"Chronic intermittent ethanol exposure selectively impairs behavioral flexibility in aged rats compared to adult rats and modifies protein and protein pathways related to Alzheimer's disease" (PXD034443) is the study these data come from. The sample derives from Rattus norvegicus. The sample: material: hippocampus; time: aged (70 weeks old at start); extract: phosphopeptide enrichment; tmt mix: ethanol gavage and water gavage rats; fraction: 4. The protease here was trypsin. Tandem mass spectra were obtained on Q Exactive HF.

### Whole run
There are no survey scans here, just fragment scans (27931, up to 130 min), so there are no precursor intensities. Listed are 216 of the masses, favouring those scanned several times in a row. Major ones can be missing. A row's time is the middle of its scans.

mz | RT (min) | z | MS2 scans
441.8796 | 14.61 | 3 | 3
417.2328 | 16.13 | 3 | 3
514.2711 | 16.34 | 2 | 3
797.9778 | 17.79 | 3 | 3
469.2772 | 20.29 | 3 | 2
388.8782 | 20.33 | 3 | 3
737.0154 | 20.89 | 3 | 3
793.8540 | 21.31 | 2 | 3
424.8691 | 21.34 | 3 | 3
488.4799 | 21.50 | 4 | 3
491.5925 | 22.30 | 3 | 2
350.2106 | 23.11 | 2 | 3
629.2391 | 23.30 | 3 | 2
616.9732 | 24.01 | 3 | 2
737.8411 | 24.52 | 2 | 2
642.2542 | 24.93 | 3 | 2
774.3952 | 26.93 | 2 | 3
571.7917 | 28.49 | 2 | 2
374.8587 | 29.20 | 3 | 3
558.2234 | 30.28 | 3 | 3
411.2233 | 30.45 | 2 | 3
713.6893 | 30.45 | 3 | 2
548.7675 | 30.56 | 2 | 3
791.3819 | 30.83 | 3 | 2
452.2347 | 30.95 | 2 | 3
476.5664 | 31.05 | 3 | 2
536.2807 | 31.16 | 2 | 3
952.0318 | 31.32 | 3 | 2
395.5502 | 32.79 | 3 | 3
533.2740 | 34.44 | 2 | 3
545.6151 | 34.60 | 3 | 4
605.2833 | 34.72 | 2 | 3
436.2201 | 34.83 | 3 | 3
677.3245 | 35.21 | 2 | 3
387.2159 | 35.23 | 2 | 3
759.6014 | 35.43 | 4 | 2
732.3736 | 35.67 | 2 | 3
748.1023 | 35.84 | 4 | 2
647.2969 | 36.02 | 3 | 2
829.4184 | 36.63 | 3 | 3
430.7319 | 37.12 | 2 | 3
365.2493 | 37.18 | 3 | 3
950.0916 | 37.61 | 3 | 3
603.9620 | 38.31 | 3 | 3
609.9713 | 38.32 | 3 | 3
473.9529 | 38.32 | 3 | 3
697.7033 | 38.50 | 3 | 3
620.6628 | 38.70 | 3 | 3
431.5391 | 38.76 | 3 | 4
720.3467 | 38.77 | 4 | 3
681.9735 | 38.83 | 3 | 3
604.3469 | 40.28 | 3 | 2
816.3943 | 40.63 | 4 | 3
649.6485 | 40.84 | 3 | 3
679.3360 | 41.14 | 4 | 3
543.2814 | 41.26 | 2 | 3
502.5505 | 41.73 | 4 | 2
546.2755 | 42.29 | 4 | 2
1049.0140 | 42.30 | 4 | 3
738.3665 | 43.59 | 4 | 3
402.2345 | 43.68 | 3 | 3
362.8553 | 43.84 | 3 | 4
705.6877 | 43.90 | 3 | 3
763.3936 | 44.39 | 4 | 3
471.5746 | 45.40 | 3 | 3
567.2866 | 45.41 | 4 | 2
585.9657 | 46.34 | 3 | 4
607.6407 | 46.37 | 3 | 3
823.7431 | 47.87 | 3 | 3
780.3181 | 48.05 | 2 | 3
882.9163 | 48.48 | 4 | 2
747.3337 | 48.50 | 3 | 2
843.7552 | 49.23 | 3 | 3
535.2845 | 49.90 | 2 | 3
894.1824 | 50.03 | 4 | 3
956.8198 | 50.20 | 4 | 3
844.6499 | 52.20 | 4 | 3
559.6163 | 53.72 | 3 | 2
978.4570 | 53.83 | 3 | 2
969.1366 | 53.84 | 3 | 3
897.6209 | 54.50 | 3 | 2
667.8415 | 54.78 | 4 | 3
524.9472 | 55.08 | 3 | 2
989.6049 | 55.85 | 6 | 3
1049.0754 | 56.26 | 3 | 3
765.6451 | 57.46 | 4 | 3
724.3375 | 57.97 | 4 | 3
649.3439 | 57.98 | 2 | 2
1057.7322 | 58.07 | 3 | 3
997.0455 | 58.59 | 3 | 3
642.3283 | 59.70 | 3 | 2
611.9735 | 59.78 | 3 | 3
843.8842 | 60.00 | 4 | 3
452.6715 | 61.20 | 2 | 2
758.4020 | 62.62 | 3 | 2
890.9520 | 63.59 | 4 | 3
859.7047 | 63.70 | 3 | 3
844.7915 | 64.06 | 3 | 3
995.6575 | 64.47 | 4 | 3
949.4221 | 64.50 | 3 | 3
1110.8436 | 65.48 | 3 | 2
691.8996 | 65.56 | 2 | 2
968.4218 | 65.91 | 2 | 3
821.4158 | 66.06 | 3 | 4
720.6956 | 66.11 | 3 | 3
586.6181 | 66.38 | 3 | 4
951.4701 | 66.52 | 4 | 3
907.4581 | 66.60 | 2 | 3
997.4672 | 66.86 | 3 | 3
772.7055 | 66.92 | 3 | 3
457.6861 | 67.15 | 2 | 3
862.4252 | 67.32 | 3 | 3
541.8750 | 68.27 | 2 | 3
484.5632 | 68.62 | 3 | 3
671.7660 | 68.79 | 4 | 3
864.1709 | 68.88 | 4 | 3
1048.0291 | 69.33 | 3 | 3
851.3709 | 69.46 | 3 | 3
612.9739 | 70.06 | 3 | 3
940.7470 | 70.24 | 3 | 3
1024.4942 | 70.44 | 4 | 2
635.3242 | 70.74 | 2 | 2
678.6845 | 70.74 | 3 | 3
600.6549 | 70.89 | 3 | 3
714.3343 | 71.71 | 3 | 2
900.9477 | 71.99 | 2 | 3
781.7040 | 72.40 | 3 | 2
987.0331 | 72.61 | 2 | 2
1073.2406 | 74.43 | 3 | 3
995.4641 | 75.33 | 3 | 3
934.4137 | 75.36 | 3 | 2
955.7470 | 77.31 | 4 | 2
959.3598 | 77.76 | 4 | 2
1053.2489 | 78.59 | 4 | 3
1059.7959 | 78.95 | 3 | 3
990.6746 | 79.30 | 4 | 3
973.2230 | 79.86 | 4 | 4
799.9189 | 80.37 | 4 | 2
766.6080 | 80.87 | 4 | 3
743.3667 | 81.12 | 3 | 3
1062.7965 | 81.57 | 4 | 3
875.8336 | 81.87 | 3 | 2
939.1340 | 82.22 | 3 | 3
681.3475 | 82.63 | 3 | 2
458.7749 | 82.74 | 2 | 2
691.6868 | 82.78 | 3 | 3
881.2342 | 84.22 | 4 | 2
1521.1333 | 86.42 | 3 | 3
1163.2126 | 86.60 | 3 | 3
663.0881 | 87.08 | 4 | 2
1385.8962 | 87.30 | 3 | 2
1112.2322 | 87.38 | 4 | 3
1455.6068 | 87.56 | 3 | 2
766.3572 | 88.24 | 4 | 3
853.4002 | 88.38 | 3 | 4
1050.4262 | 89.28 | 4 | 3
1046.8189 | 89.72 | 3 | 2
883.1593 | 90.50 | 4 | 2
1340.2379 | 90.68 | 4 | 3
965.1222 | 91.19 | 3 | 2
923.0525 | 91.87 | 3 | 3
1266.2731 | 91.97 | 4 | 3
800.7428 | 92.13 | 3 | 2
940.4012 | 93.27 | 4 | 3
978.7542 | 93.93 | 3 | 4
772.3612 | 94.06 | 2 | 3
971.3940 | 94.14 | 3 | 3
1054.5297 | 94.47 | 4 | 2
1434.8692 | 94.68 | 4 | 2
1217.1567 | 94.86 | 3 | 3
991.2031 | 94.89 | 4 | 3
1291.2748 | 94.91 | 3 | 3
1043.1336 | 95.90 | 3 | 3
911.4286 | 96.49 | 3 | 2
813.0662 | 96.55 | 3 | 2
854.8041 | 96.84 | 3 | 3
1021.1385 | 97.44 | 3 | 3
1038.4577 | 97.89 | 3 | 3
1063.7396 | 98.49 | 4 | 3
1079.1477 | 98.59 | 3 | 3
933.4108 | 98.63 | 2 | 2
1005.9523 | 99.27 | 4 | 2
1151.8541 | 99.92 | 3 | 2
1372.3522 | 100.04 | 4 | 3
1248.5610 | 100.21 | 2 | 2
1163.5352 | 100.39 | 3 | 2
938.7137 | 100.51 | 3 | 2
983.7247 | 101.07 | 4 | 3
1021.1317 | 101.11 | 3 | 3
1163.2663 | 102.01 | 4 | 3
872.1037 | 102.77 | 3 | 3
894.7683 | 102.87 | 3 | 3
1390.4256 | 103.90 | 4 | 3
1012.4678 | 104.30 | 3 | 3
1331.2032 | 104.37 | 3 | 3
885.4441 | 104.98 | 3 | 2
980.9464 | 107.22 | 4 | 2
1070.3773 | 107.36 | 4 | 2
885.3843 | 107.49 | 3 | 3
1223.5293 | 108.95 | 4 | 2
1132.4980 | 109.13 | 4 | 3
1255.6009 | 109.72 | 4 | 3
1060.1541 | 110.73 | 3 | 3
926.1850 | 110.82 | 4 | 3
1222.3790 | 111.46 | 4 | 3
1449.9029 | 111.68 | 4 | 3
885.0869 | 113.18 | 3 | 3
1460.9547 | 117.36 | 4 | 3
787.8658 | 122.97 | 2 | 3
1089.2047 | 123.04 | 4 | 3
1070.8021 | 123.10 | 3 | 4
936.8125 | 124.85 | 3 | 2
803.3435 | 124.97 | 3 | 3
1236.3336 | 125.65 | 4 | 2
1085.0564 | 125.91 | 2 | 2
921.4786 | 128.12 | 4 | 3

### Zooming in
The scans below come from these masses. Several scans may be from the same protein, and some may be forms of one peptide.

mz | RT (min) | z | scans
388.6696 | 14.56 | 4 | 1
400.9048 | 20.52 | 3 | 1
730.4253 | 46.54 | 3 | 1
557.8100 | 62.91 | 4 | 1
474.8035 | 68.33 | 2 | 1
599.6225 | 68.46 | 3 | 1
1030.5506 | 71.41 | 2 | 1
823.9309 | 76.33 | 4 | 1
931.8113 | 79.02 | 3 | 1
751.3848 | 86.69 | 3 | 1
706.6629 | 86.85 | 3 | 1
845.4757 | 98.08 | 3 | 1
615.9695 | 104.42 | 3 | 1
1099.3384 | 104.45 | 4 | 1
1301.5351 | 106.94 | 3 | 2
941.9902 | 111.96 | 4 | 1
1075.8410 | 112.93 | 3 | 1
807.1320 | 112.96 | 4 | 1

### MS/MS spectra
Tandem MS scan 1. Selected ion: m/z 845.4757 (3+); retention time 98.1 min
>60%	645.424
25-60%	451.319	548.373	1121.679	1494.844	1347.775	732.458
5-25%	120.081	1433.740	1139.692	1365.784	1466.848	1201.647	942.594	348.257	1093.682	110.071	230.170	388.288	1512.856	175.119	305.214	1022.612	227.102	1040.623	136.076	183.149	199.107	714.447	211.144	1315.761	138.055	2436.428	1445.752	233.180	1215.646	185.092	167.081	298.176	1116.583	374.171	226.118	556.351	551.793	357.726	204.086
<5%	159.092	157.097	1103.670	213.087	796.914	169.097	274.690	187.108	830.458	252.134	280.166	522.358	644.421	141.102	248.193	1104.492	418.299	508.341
Likeliest peptide: [+304.2071]-SK[+304.2071]ES[+79.9663]VPEFPLSPPK[+304.2071] [65%]; [+304.2071]-SK[+304.2071]ESVPEFPLS[+79.9663]PPK[+304.2071] [20%]; [+304.2071]-S[+79.9663]K[+304.2071]ESVPEFPLSPPK[+304.2071] [15%]
The doubt is over which residue is modified.
What each peak is under the best match:
- y1+, 451.319
- y2+, 548.373
- y2++, 274.690
- y3+, 645.424
- y4+, 732.458
- y6+, 942.594
- y9+, 1315.761
- b7+, 1445.752
- b8++, 796.914
- y4-H2O+, 714.447
- y4-H2O++, 357.726
- b4-H3PO4+, 1022.612
- b4-H2O++, 551.793
- b5-H3PO4+, 1121.679
- b5-H2O+, 1201.647
- b7-H3PO4+, 1347.775
- b8-H3PO4+, 1494.844
- internal SP-CO, 157.097
- internal SP-H2O, 167.081
- internal PL-CO, 183.149
- internal SP, 185.092
- internal PE-CO, 199.107
- internal PL, 211.144
- internal PE, 227.102
- internal PLS-H2O, 280.166
- internal PLS, 298.176
- internal PEF, 374.171
- imm(F), 120.081
- cleaved tag, 305.214

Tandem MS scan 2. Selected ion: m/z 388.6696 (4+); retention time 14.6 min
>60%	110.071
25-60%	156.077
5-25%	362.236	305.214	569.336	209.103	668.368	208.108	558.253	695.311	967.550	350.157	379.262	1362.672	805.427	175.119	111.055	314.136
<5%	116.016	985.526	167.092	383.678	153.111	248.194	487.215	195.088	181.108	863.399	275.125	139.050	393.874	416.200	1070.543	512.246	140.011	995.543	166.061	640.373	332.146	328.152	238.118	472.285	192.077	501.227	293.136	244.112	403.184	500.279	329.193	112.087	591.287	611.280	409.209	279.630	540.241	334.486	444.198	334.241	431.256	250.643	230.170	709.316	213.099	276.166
Likeliest peptide: [+304.2071]-GC[+57.0215]S[+79.9663]PAHAHGHH [99%]
What each peak is:
- y1+, 156.077
- y2+, 293.136
- y3+, 350.157
- y4+, 487.215
- y4++, 244.112
- y5+, 558.253
- y5++, 279.630
- y6+, 695.311
- y7++, 383.678
- y8+, 863.399
- b1+, 362.236
- y2-H2O+, 275.125
- y3-H2O+, 332.146
- b3-H3PO4+, 591.287
- a1+, 334.241
- internal HG-CO, 167.092
- internal AH-CO, 181.108
- internal HG, 195.088
- internal AH, 209.103
- internal HAHG, 403.184
- imm(H), 110.071
- cleaved tag, 305.214

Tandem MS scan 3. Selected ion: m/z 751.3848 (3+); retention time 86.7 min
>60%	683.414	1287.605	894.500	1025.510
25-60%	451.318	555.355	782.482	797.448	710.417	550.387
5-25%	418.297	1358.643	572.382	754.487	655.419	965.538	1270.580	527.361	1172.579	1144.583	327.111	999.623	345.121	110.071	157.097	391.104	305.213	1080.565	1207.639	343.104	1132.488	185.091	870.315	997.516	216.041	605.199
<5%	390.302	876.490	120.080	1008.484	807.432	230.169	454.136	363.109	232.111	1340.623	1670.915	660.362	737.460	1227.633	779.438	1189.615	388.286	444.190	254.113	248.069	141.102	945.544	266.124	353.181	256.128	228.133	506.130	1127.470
Likeliest peptide: [+304.2071]-LHQVY[+79.9663]FDAPSC[+57.0215]VK[+304.2071] [99%]
What each peak is:
- y1+, 451.318
- y2+, 550.387
- y3+, 710.417
- y4+, 797.448
- y5+, 894.500
- y6+, 965.538
- y7+, 1080.565
- y8+, 1227.633
- b1+, 418.297
- b2+, 555.355
- b3+, 683.414
- b4+, 782.482
- b5+, 1025.510
- b6+, 1172.579
- b7+, 1287.605
- b8+, 1358.643
- y4-H2O+, 779.438
- y5-H2O+, 876.490
- b5-NH3+, 1008.484
- b7-NH3+, 1270.580
- b8-H2O+, 1340.623
- a1+, 390.302
- a2+, 527.361
- a3+, 655.419
- a4+, 754.487
- a5+, 997.516
- a6+, 1144.583
- internal PS-CO, 157.097
- internal PS, 185.091
- internal QV, 228.133
- internal SC[+57.0215], 248.069
- internal APS, 256.128
- internal HQ, 266.124
- internal PSC[+57.0215]-H2O, 327.111
- internal VY[+79.9663], 343.104
- internal PSC[+57.0215], 345.121
- internal Y[+79.9663]F-CO, 363.109
- internal Y[+79.9663]F, 391.104
- internal PSC[+57.0215]V, 444.190
- internal Y[+79.9663]FD, 506.130
- internal VY[+79.9663]FD, 605.199
- imm(H), 110.071
- imm(F), 120.080
- imm(Y(ph)), 216.041
- cleaved tag, 305.213

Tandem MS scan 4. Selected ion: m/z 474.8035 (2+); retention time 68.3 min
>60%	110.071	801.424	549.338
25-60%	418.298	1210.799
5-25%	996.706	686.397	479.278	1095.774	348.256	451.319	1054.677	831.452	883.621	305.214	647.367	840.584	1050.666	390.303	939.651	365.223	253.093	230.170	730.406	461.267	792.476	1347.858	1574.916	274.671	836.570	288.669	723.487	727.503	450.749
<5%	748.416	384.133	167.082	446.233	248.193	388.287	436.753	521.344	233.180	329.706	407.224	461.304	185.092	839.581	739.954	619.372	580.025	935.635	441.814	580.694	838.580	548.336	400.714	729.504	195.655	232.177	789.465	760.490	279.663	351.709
Likeliest peptide: no confident match

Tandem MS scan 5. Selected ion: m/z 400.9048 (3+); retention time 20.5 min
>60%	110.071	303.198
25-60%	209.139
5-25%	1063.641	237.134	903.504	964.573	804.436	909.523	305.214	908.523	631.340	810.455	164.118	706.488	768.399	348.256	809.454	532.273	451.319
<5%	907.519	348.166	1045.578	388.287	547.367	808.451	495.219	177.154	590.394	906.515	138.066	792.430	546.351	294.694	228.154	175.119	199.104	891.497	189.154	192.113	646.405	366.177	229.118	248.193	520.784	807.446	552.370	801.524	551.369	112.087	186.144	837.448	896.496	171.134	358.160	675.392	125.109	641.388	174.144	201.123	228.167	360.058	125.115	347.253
Likeliest peptide: HVEEVRK[+304.2071] [95%]
What each peak is:
- y1+, 451.319
- y3+, 706.488
- y5+, 964.573
- y6+, 1063.641
- b2+, 237.134
- b3+, 366.177
- b4+, 495.219
- y2-NH3+, 590.394
- b3-H2O+, 348.166
- a2+, 209.139
- internal VE-CO, 201.123
- internal VE, 229.118
- internal VEE, 358.160
- imm(H), 110.071
- imm(R-NH3), 112.087
- cleaved tag, 305.214

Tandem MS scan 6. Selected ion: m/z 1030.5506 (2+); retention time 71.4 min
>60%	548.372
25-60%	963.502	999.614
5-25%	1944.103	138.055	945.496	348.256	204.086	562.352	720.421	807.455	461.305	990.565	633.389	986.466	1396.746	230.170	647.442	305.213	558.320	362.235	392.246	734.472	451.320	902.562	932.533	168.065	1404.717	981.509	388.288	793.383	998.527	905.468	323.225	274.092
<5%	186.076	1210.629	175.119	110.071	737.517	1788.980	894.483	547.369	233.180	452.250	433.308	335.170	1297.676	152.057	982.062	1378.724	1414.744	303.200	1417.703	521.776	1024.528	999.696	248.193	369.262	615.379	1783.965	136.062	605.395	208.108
Likeliest peptide: [+304.2071]-GVTASSSS[+79.9663]PPASVPK[+304.2071] [98%]
What each peak is:
- y1+, 451.320
- y2+, 548.372
- y3+, 647.442
- y4+, 734.472
- y6+, 902.562
- y7+, 999.614
- b1+, 362.235
- b2+, 461.305
- b3+, 562.352
- b4+, 633.389
- b5+, 720.421
- b6+, 807.455
- b7+, 894.483
- b4-H2O+, 615.379
- b8-H3PO4+, 963.502
- b13-H3PO4+, 1414.744
- a2+, 433.308
- a4+, 605.395
- internal PPASV, 452.250
- cleaved tag, 305.213

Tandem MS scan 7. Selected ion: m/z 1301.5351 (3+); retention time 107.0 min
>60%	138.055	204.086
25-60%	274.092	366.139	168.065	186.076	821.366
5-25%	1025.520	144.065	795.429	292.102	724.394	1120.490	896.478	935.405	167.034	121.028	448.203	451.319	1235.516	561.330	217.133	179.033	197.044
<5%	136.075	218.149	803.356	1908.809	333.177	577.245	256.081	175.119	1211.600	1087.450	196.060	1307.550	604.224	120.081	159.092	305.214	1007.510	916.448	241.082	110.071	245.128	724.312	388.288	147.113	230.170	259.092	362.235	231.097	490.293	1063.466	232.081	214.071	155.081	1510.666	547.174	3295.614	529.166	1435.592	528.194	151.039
Likeliest peptide: no confident match

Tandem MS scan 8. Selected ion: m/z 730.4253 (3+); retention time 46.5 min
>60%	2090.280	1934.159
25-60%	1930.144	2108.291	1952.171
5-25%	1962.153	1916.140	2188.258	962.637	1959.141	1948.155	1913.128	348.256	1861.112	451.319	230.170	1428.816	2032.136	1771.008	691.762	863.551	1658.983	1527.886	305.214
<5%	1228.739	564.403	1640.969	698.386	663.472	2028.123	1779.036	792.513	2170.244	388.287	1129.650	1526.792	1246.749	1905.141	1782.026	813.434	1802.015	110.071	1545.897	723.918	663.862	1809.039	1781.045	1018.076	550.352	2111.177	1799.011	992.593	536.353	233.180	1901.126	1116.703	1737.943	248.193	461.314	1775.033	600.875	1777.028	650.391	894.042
Likeliest peptide: [+304.2071]-RK[+304.2071]S[+79.9663]HEAEVLK[+304.2071] [90%]
What each peak is:
- y1+, 451.319
- y2+, 564.403
- y3+, 663.472
- y4+, 792.513
- y5+, 863.551
- y6+, 992.593
- y7+, 1129.650
- b1+, 461.314
- b5++, 663.862
- b7+, 1526.792
- b8++, 813.434
- b3-H3PO4+, 962.637
- b4-H3PO4++, 550.352
- b5-H3PO4+, 1228.739
- b6-H3PO4++, 650.391
- b7-H3PO4+, 1428.816
- b8-H3PO4+, 1527.886
- b9-H3PO4+, 1640.969
- imm(H), 110.071
- cleaved tag, 305.214

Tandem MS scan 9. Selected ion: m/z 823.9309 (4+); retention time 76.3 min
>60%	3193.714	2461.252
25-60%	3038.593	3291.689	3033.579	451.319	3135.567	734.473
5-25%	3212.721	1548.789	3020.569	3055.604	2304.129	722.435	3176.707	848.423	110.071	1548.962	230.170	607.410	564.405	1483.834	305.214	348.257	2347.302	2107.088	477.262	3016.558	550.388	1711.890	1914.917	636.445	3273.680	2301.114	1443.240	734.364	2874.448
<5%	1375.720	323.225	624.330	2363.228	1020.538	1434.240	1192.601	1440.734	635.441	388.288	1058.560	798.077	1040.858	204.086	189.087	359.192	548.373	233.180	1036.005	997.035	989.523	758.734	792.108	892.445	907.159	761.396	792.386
Likeliest peptide: [+304.2071]-GDFHSPIVLGRPPNAEDRES[+79.9663]PSVK[+304.2071] [90%]
What each peak is:
- y1+, 451.319
- y2+, 550.388
- y4+, 734.473
- b2+, 477.262
- b3+, 624.330
- b4+, 761.396
- b5+, 848.423
- b7+, 1058.560
- b11+, 1483.834
- b17+, 2107.088
- b19+++, 798.077
- y13-H3PO4+, 1711.890
- y19-H3PO4+, 2347.302
- b20-H3PO4+, 2461.252
- imm(H), 110.071
- cleaved tag, 305.214

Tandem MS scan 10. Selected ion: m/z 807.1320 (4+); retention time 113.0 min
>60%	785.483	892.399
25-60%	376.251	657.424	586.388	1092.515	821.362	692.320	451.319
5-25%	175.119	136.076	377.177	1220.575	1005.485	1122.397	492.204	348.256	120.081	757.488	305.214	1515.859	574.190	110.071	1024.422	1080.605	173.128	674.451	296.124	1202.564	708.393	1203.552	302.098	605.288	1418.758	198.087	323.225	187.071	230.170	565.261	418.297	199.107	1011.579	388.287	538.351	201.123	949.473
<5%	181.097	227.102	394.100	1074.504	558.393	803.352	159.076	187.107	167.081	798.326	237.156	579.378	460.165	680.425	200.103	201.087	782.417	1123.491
Likeliest peptide: [+304.2071]-APLAQPES[+79.9663]PTASAGEDVQSLAESLDSDR [90%]; [+304.2071]-APLAQPESPTAS[+79.9663]AGEDVQSLAESLDSDR [5%]
The doubt is over which residue is modified.
What each peak is under the best match:
- y1+, 175.119
- y3+, 377.177
- y4+, 492.204
- y5+, 605.288
- y6+, 692.320
- y7+, 821.362
- y8+, 892.399
- y9+, 1005.485
- y10+, 1092.515
- y11+, 1220.575
- b1+, 376.251
- b3+, 586.388
- b4+, 657.424
- b5+, 785.483
- b7+, 1011.579
- y7-H2O+, 803.352
- y10-H2O+, 1074.504
- y11-H2O+, 1202.564
- y11-NH3+, 1203.552
- b8-H3PO4+, 1080.605
- a1+, 348.256
- a3+, 558.393
- a5+, 757.488
- internal AS, 159.076
- internal SL-CO, 173.128
- internal PT-H2O, 181.097
- internal GE, 187.071
- internal PT, 199.107
- internal AQ, 200.103
- internal AE, 201.087
- internal SL, 201.123
- internal PE, 227.102
- internal GED, 302.098
- internal PES[+79.9663], 394.100
- cleaved tag, 305.214

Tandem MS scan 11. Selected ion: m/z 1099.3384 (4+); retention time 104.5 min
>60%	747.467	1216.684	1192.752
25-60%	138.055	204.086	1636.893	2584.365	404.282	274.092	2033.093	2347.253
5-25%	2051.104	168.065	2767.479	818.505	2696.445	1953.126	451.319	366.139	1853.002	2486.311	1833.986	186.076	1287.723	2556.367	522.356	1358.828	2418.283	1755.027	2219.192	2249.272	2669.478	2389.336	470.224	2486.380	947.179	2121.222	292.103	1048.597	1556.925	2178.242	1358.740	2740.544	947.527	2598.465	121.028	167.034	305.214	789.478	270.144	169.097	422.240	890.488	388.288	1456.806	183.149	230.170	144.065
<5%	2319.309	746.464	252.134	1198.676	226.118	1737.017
Likeliest peptide: [+304.2071]-VPATSK[+304.2071]PS[+79.9663]PTPTPTPAGAAS[+79.9663]PLAAVAAPATEAPQAK[+304.2071] [95%]
What each peak is:
- y1+, 451.319
- y2+, 522.356
- y4+, 747.467
- y5+, 818.505
- y7+, 1048.597
- y9+, 1216.684
- y10+, 1287.723
- b1+, 404.282
- b6+, 1192.752
- b8+, 1456.806
- b12+, 1853.002
- b14+, 2051.104
- b16+, 2219.192
- b18+, 2347.253
- b19+, 2418.283
- y9-H2O+, 1198.676
- b8-H3PO4+, 1358.828
- b10-H3PO4+, 1556.925
- b10-H2O+, 1636.893
- b12-H3PO4+, 1755.027
- b14-H3PO4+, 1953.126
- b14-H2O+, 2033.093
- b16-H3PO4+, 2121.222
- b17-H3PO4+, 2178.242
- b18-H3PO4+, 2249.272
- b21-H3PO4+, 2584.365
- internal PA, 169.097
- internal PQ, 226.118
- internal PAT-H2O, 252.134
- internal PAT, 270.144
- internal PATEA, 470.224
- internal PATSK[+304.2071], 789.478
- cleaved tag, 305.214

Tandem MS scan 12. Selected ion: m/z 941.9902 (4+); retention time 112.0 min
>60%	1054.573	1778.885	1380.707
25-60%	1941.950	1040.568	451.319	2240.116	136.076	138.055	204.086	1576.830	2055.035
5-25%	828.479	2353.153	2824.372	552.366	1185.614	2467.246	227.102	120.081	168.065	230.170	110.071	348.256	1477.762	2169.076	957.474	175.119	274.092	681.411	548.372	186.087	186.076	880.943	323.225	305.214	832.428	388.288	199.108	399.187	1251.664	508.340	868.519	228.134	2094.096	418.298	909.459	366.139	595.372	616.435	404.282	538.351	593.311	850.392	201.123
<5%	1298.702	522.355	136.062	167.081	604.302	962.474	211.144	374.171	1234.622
Likeliest peptide: [+304.2071]-VVLHDGDPNEPVSDYINANIIMPEFETK[+304.2071] [99%]
What each peak is:
- y1+, 451.319
- y2+, 552.366
- y3+, 681.411
- y4+, 828.479
- y6+, 1054.573
- y7+, 1185.614
- y7++, 593.311
- y8+, 1298.702
- b1+, 404.282
- b3+, 616.435
- b5+, 868.519
- b7+, 1040.568
- b9+, 1251.664
- b10+, 1380.707
- b11+, 1477.762
- b12+, 1576.830
- b13++, 832.428
- b14+, 1778.885
- b15+, 1941.950
- b16+, 2055.035
- b17+, 2169.076
- b18+, 2240.116
- b20+, 2467.246
- b14-H2O++, 880.943
- b15-H2O++, 962.474
- internal NA, 186.087
- internal EP-CO, 199.108
- internal EP, 227.102
- internal IN, 228.134
- internal PEF, 374.171
- internal PVSD, 399.187
- imm(H), 110.071
- imm(F), 120.081
- imm(Y), 136.076
- cleaved tag, 305.214

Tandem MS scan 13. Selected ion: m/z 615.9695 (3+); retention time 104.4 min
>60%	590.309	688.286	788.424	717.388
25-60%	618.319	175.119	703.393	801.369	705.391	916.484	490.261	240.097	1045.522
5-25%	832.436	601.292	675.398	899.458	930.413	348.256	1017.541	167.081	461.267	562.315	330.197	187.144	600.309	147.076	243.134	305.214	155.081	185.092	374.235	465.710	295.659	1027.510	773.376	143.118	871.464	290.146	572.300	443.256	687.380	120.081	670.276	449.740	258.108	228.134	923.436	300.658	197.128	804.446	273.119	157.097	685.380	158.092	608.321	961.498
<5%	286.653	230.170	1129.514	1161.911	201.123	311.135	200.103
Likeliest peptide: [+304.2071]-S[+79.9663]SEIEQAVQSLDR [85%]; [+304.2071]-SS[+79.9663]EIEQAVQSLDR [15%]
The doubt is over which residue is modified.
What each peak is under the best match:
- y1+, 175.119
- y2+, 290.146
- y4+, 490.261
- y5+, 618.319
- y6+, 717.388
- y7+, 788.424
- y8+, 916.484
- y9+, 1045.522
- b3+, 688.286
- b4+, 801.369
- b5+, 930.413
- b7+, 1129.514
- y1-NH3+, 158.092
- y2-NH3+, 273.119
- y5-H2O+, 600.309
- y5-NH3+, 601.292
- y5-H2O++, 300.658
- y8-NH3+, 899.458
- y8-H2O++, 449.740
- y9-H2O+, 1027.510
- b2-H3PO4+, 461.267
- b3-H3PO4+, 590.309
- b3-H2O+, 670.276
- b4-H3PO4+, 703.393
- b5-H3PO4+, 832.436
- a4+, 773.376
- internal QA, 200.103
- internal SL, 201.123
- internal VQ, 228.134
- internal EQ-H2O, 240.097
- internal EI, 243.134
- internal EQ, 258.108
- cleaved tag, 305.214

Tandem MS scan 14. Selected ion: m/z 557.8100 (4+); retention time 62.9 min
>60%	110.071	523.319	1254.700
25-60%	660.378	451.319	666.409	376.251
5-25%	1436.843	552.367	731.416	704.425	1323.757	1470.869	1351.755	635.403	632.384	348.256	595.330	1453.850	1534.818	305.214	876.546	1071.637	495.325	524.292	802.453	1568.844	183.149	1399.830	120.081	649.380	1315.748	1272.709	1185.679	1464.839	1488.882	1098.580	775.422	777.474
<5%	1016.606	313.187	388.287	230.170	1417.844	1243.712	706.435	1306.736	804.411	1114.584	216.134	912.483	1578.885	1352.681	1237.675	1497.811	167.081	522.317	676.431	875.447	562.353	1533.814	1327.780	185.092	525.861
Likeliest peptide: [+304.2071]-AFHAALRNS[+79.9663]PINTK[+304.2071] [99%]
What each peak is:
- y1+, 451.319
- y2+, 552.367
- y3+, 666.409
- y5+, 876.546
- y10+, 1497.811
- y11+, 1568.844
- b1+, 376.251
- b2+, 523.319
- b3+, 660.378
- b4+, 731.416
- b5+, 802.453
- b7+, 1071.637
- b8+, 1185.679
- b9+, 1352.681
- y3-NH3+, 649.380
- y10-H3PO4+, 1399.830
- y11-H3PO4+, 1470.869
- b9-H3PO4+, 1254.700
- b10-H3PO4+, 1351.755
- b11-H3PO4+, 1464.839
- b12-H3PO4+, 1578.885
- a1+, 348.256
- a2+, 495.325
- a3+, 632.384
- imm(H), 110.071
- imm(F), 120.081
- cleaved tag, 305.214

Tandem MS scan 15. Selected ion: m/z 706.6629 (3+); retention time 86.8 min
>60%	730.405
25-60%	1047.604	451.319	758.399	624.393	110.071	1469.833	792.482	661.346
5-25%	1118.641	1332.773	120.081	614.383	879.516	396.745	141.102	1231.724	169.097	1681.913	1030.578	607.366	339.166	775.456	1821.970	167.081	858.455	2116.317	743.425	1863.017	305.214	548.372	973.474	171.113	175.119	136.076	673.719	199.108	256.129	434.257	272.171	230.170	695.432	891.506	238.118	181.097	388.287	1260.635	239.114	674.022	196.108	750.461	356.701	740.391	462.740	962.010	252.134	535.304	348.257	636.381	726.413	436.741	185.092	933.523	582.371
Likeliest peptide: [+304.2071]-ETGS[+79.9663]PPC[+57.0215]FDEYK[+304.2071] [99%]
What each peak is:
- y1+, 451.319
- y2+, 614.383
- y3+, 743.425
- y4+, 858.455
- b1+, 434.257
- b2+, 535.304
- b4-H3PO4+, 661.346
- b5-H3PO4+, 758.399
- imm(F), 120.081
- imm(Y), 136.076
- cleaved tag, 305.214

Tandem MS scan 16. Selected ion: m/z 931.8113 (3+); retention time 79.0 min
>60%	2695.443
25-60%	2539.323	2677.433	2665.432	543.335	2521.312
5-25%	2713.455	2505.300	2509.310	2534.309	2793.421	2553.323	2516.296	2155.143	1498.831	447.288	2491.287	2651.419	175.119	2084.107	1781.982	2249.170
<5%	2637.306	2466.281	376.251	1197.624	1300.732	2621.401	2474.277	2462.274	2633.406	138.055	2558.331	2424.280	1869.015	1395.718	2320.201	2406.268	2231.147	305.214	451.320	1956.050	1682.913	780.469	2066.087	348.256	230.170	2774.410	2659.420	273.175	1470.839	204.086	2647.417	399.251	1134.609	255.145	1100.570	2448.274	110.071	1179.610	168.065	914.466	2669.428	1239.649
Likeliest peptide: [+304.2071]-AAPPRPGTFTPTPSVSSQALSS[+79.9663]PR [65%]; [+304.2071]-AAPPRPGTFTPTPSVSSQALS[+79.9663]SPR [30%]
The doubt is over which residue is modified.
What each peak is under the best match:
- y1+, 175.119
- b1+, 376.251
- b2+, 447.288
- b5++, 399.251
- b10+, 1300.732
- b12+, 1498.831
- b14+, 1682.913
- b15+, 1781.982
- b16+, 1869.015
- b17+, 1956.050
- b18+, 2084.107
- b19+, 2155.143
- b20++, 1134.609
- y2-NH3+, 255.145
- y9-H3PO4+, 914.466
- y11-H3PO4+, 1100.570
- y12-H3PO4+, 1197.624
- y14-H3PO4+, 1395.718
- y22-H3PO4+, 2249.170
- y23-H3PO4+, 2320.201
- b5-NH3+, 780.469
- b18-H2O+, 2066.087
- b22-H3PO4+, 2424.280
- b23-H3PO4+, 2521.312
- a1+, 348.256
- a12+, 1470.839
- precursor+, 2793.421
- cleaved tag, 305.214

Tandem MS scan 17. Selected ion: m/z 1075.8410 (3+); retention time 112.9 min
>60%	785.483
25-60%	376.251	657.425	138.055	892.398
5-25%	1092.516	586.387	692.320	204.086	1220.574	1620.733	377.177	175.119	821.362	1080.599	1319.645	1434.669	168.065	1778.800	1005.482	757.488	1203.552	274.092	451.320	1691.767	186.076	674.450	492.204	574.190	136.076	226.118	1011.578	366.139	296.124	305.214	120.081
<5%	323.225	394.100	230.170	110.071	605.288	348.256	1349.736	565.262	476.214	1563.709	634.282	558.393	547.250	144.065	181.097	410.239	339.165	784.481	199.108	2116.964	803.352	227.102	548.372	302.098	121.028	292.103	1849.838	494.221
The same neutral mass as scan 10, at another charge and at about the same time. Shared peaks include that scan's y4+, y5+, y6+, y7+, y8+, y9+, y10+ and y11+.
Likeliest peptide: [+304.2071]-APLAQPES[+79.9663]PTASAGEDVQSLAESLDSDR [95%]
What each peak is:
- y1+, 175.119
- y3+, 377.177
- y4+, 492.204
- y5+, 605.288
- y6+, 692.320
- y7+, 821.362
- y8+, 892.398
- y9+, 1005.482
- y10+, 1092.516
- y11+, 1220.574
- y12+, 1319.645
- y13+, 1434.669
- y14+, 1563.709
- y15+, 1620.733
- y16+, 1691.767
- y17+, 1778.800
- y18+, 1849.838
- b1+, 376.251
- b3+, 586.387
- b4+, 657.425
- b5+, 785.483
- b7+, 1011.578
- y7-H2O+, 803.352
- y11-NH3+, 1203.552
- b8-H3PO4+, 1080.599
- b11-H3PO4+, 1349.736
- b18-NH3+, 2116.964
- a1+, 348.256
- a3+, 558.393
- a5+, 757.488
- internal PT-H2O, 181.097
- internal PT, 199.108
- internal QP, 226.118
- internal PE, 227.102
- internal GED, 302.098
- internal PES[+79.9663], 394.100
- internal PLAQ, 410.239
- cleaved tag, 305.214

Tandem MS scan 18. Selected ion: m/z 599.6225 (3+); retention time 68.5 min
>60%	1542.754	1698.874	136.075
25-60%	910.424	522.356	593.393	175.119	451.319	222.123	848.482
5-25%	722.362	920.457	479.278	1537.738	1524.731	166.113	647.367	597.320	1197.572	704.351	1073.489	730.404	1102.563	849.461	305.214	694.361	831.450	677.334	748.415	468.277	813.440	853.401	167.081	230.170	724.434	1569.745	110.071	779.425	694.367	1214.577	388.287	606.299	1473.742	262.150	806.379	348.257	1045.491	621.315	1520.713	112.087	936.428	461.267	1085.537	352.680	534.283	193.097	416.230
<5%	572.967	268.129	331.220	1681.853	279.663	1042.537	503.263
Likeliest peptide: [+304.2071]-YEIS[+79.9663]PEAYERR [99%]
What each peak is:
- y1+, 175.119
- y2+, 331.220
- y2++, 166.113
- y5+, 694.361
- y7+, 920.457
- b1+, 468.277
- b2+, 597.320
- y3-NH3++, 222.123
- y4-NH3+, 606.299
- y5-NH3+, 677.334
- y6-NH3+, 806.379
- y9-H3PO4+, 1102.563
- b4-H3PO4+, 779.425
- imm(R-NH3), 112.087
- imm(Y), 136.075
- cleaved tag, 305.214

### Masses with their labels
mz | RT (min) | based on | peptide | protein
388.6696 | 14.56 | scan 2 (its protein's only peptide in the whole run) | [+304.2071]-GC[+57.0215]S[+79.9663]PAHAHGHH | Atp5mpl (rests on one peptide)
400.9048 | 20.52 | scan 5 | HVEEVRK[+304.2071] | Stmn1
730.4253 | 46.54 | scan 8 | [+304.2071]-RK[+304.2071]S[+79.9663]HEAEVLK[+304.2071] | Stmn1
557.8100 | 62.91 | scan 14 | [+304.2071]-AFHAALRNS[+79.9663]PINTK[+304.2071] | Arpc5l
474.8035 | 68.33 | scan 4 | not assigned | -
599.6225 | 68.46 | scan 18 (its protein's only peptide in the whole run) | [+304.2071]-YEIS[+79.9663]PEAYERR | Tbcb (rests on one peptide)
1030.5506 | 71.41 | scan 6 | [+304.2071]-GVTASSSS[+79.9663]PPASVPK[+304.2071] | Ncam1
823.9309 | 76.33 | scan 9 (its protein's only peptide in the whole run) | [+304.2071]-GDFHSPIVLGRPPNAEDRES[+79.9663]PSVK[+304.2071] | Mef2a (rests on one peptide)
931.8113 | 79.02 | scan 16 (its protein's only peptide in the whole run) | [+304.2071]-AAPPRPGTFTPTPSVSSQALSS[+79.9663]PR (site uncertain) | Esam (rests on one peptide)
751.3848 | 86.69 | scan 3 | [+304.2071]-LHQVY[+79.9663]FDAPSC[+57.0215]VK[+304.2071] | Syp
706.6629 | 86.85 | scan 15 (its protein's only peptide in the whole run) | [+304.2071]-ETGS[+79.9663]PPC[+57.0215]FDEYK[+304.2071] | Prdm2 (rests on one peptide)
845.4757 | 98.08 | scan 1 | [+304.2071]-SK[+304.2071]ES[+79.9663]VPEFPLSPPK[+304.2071] (site uncertain) | Stmn1
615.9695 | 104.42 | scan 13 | [+304.2071]-S[+79.9663]SEIEQAVQSLDR (site uncertain) | Arpc5l
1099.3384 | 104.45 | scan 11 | [+304.2071]-VPATSK[+304.2071]PS[+79.9663]PTPTPTPAGAAS[+79.9663]PLAAVAAPATEAPQAK[+304.2071] | Ncam1
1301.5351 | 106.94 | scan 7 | not assigned | -
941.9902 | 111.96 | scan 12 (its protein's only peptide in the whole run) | [+304.2071]-VVLHDGDPNEPVSDYINANIIMPEFETK[+304.2071] | Ptpn11 (rests on one peptide)
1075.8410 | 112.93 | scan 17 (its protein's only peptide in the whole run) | [+304.2071]-APLAQPES[+79.9663]PTASAGEDVQSLAESLDSDR | Otud7a (rests on one peptide)
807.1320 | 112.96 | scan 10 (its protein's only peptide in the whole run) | [+304.2071]-APLAQPES[+79.9663]PTASAGEDVQSLAESLDSDR (site uncertain) | Otud7a (rests on one peptide)

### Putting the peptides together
- Scans 1, 5 and 8: 3 peptides of Stathmin (Stmn1, P13668). These scans cover residues 28-41, 61-70 and 129-135 of its 149 residues.
- Scans 6 and 11: 2 peptides of Neural cell adhesion molecule 1 (Ncam1, A0A8I6ACD2). These scans cover residues 880-894 and 940-975 of its 1119 residues.
- Scans 13 and 14: 2 peptides of Actin-related protein 2/3 complex subunit 5-like protein (Arpc5l, A1L108). These scans cover residues 56-69 and 90-102 of its 153 residues.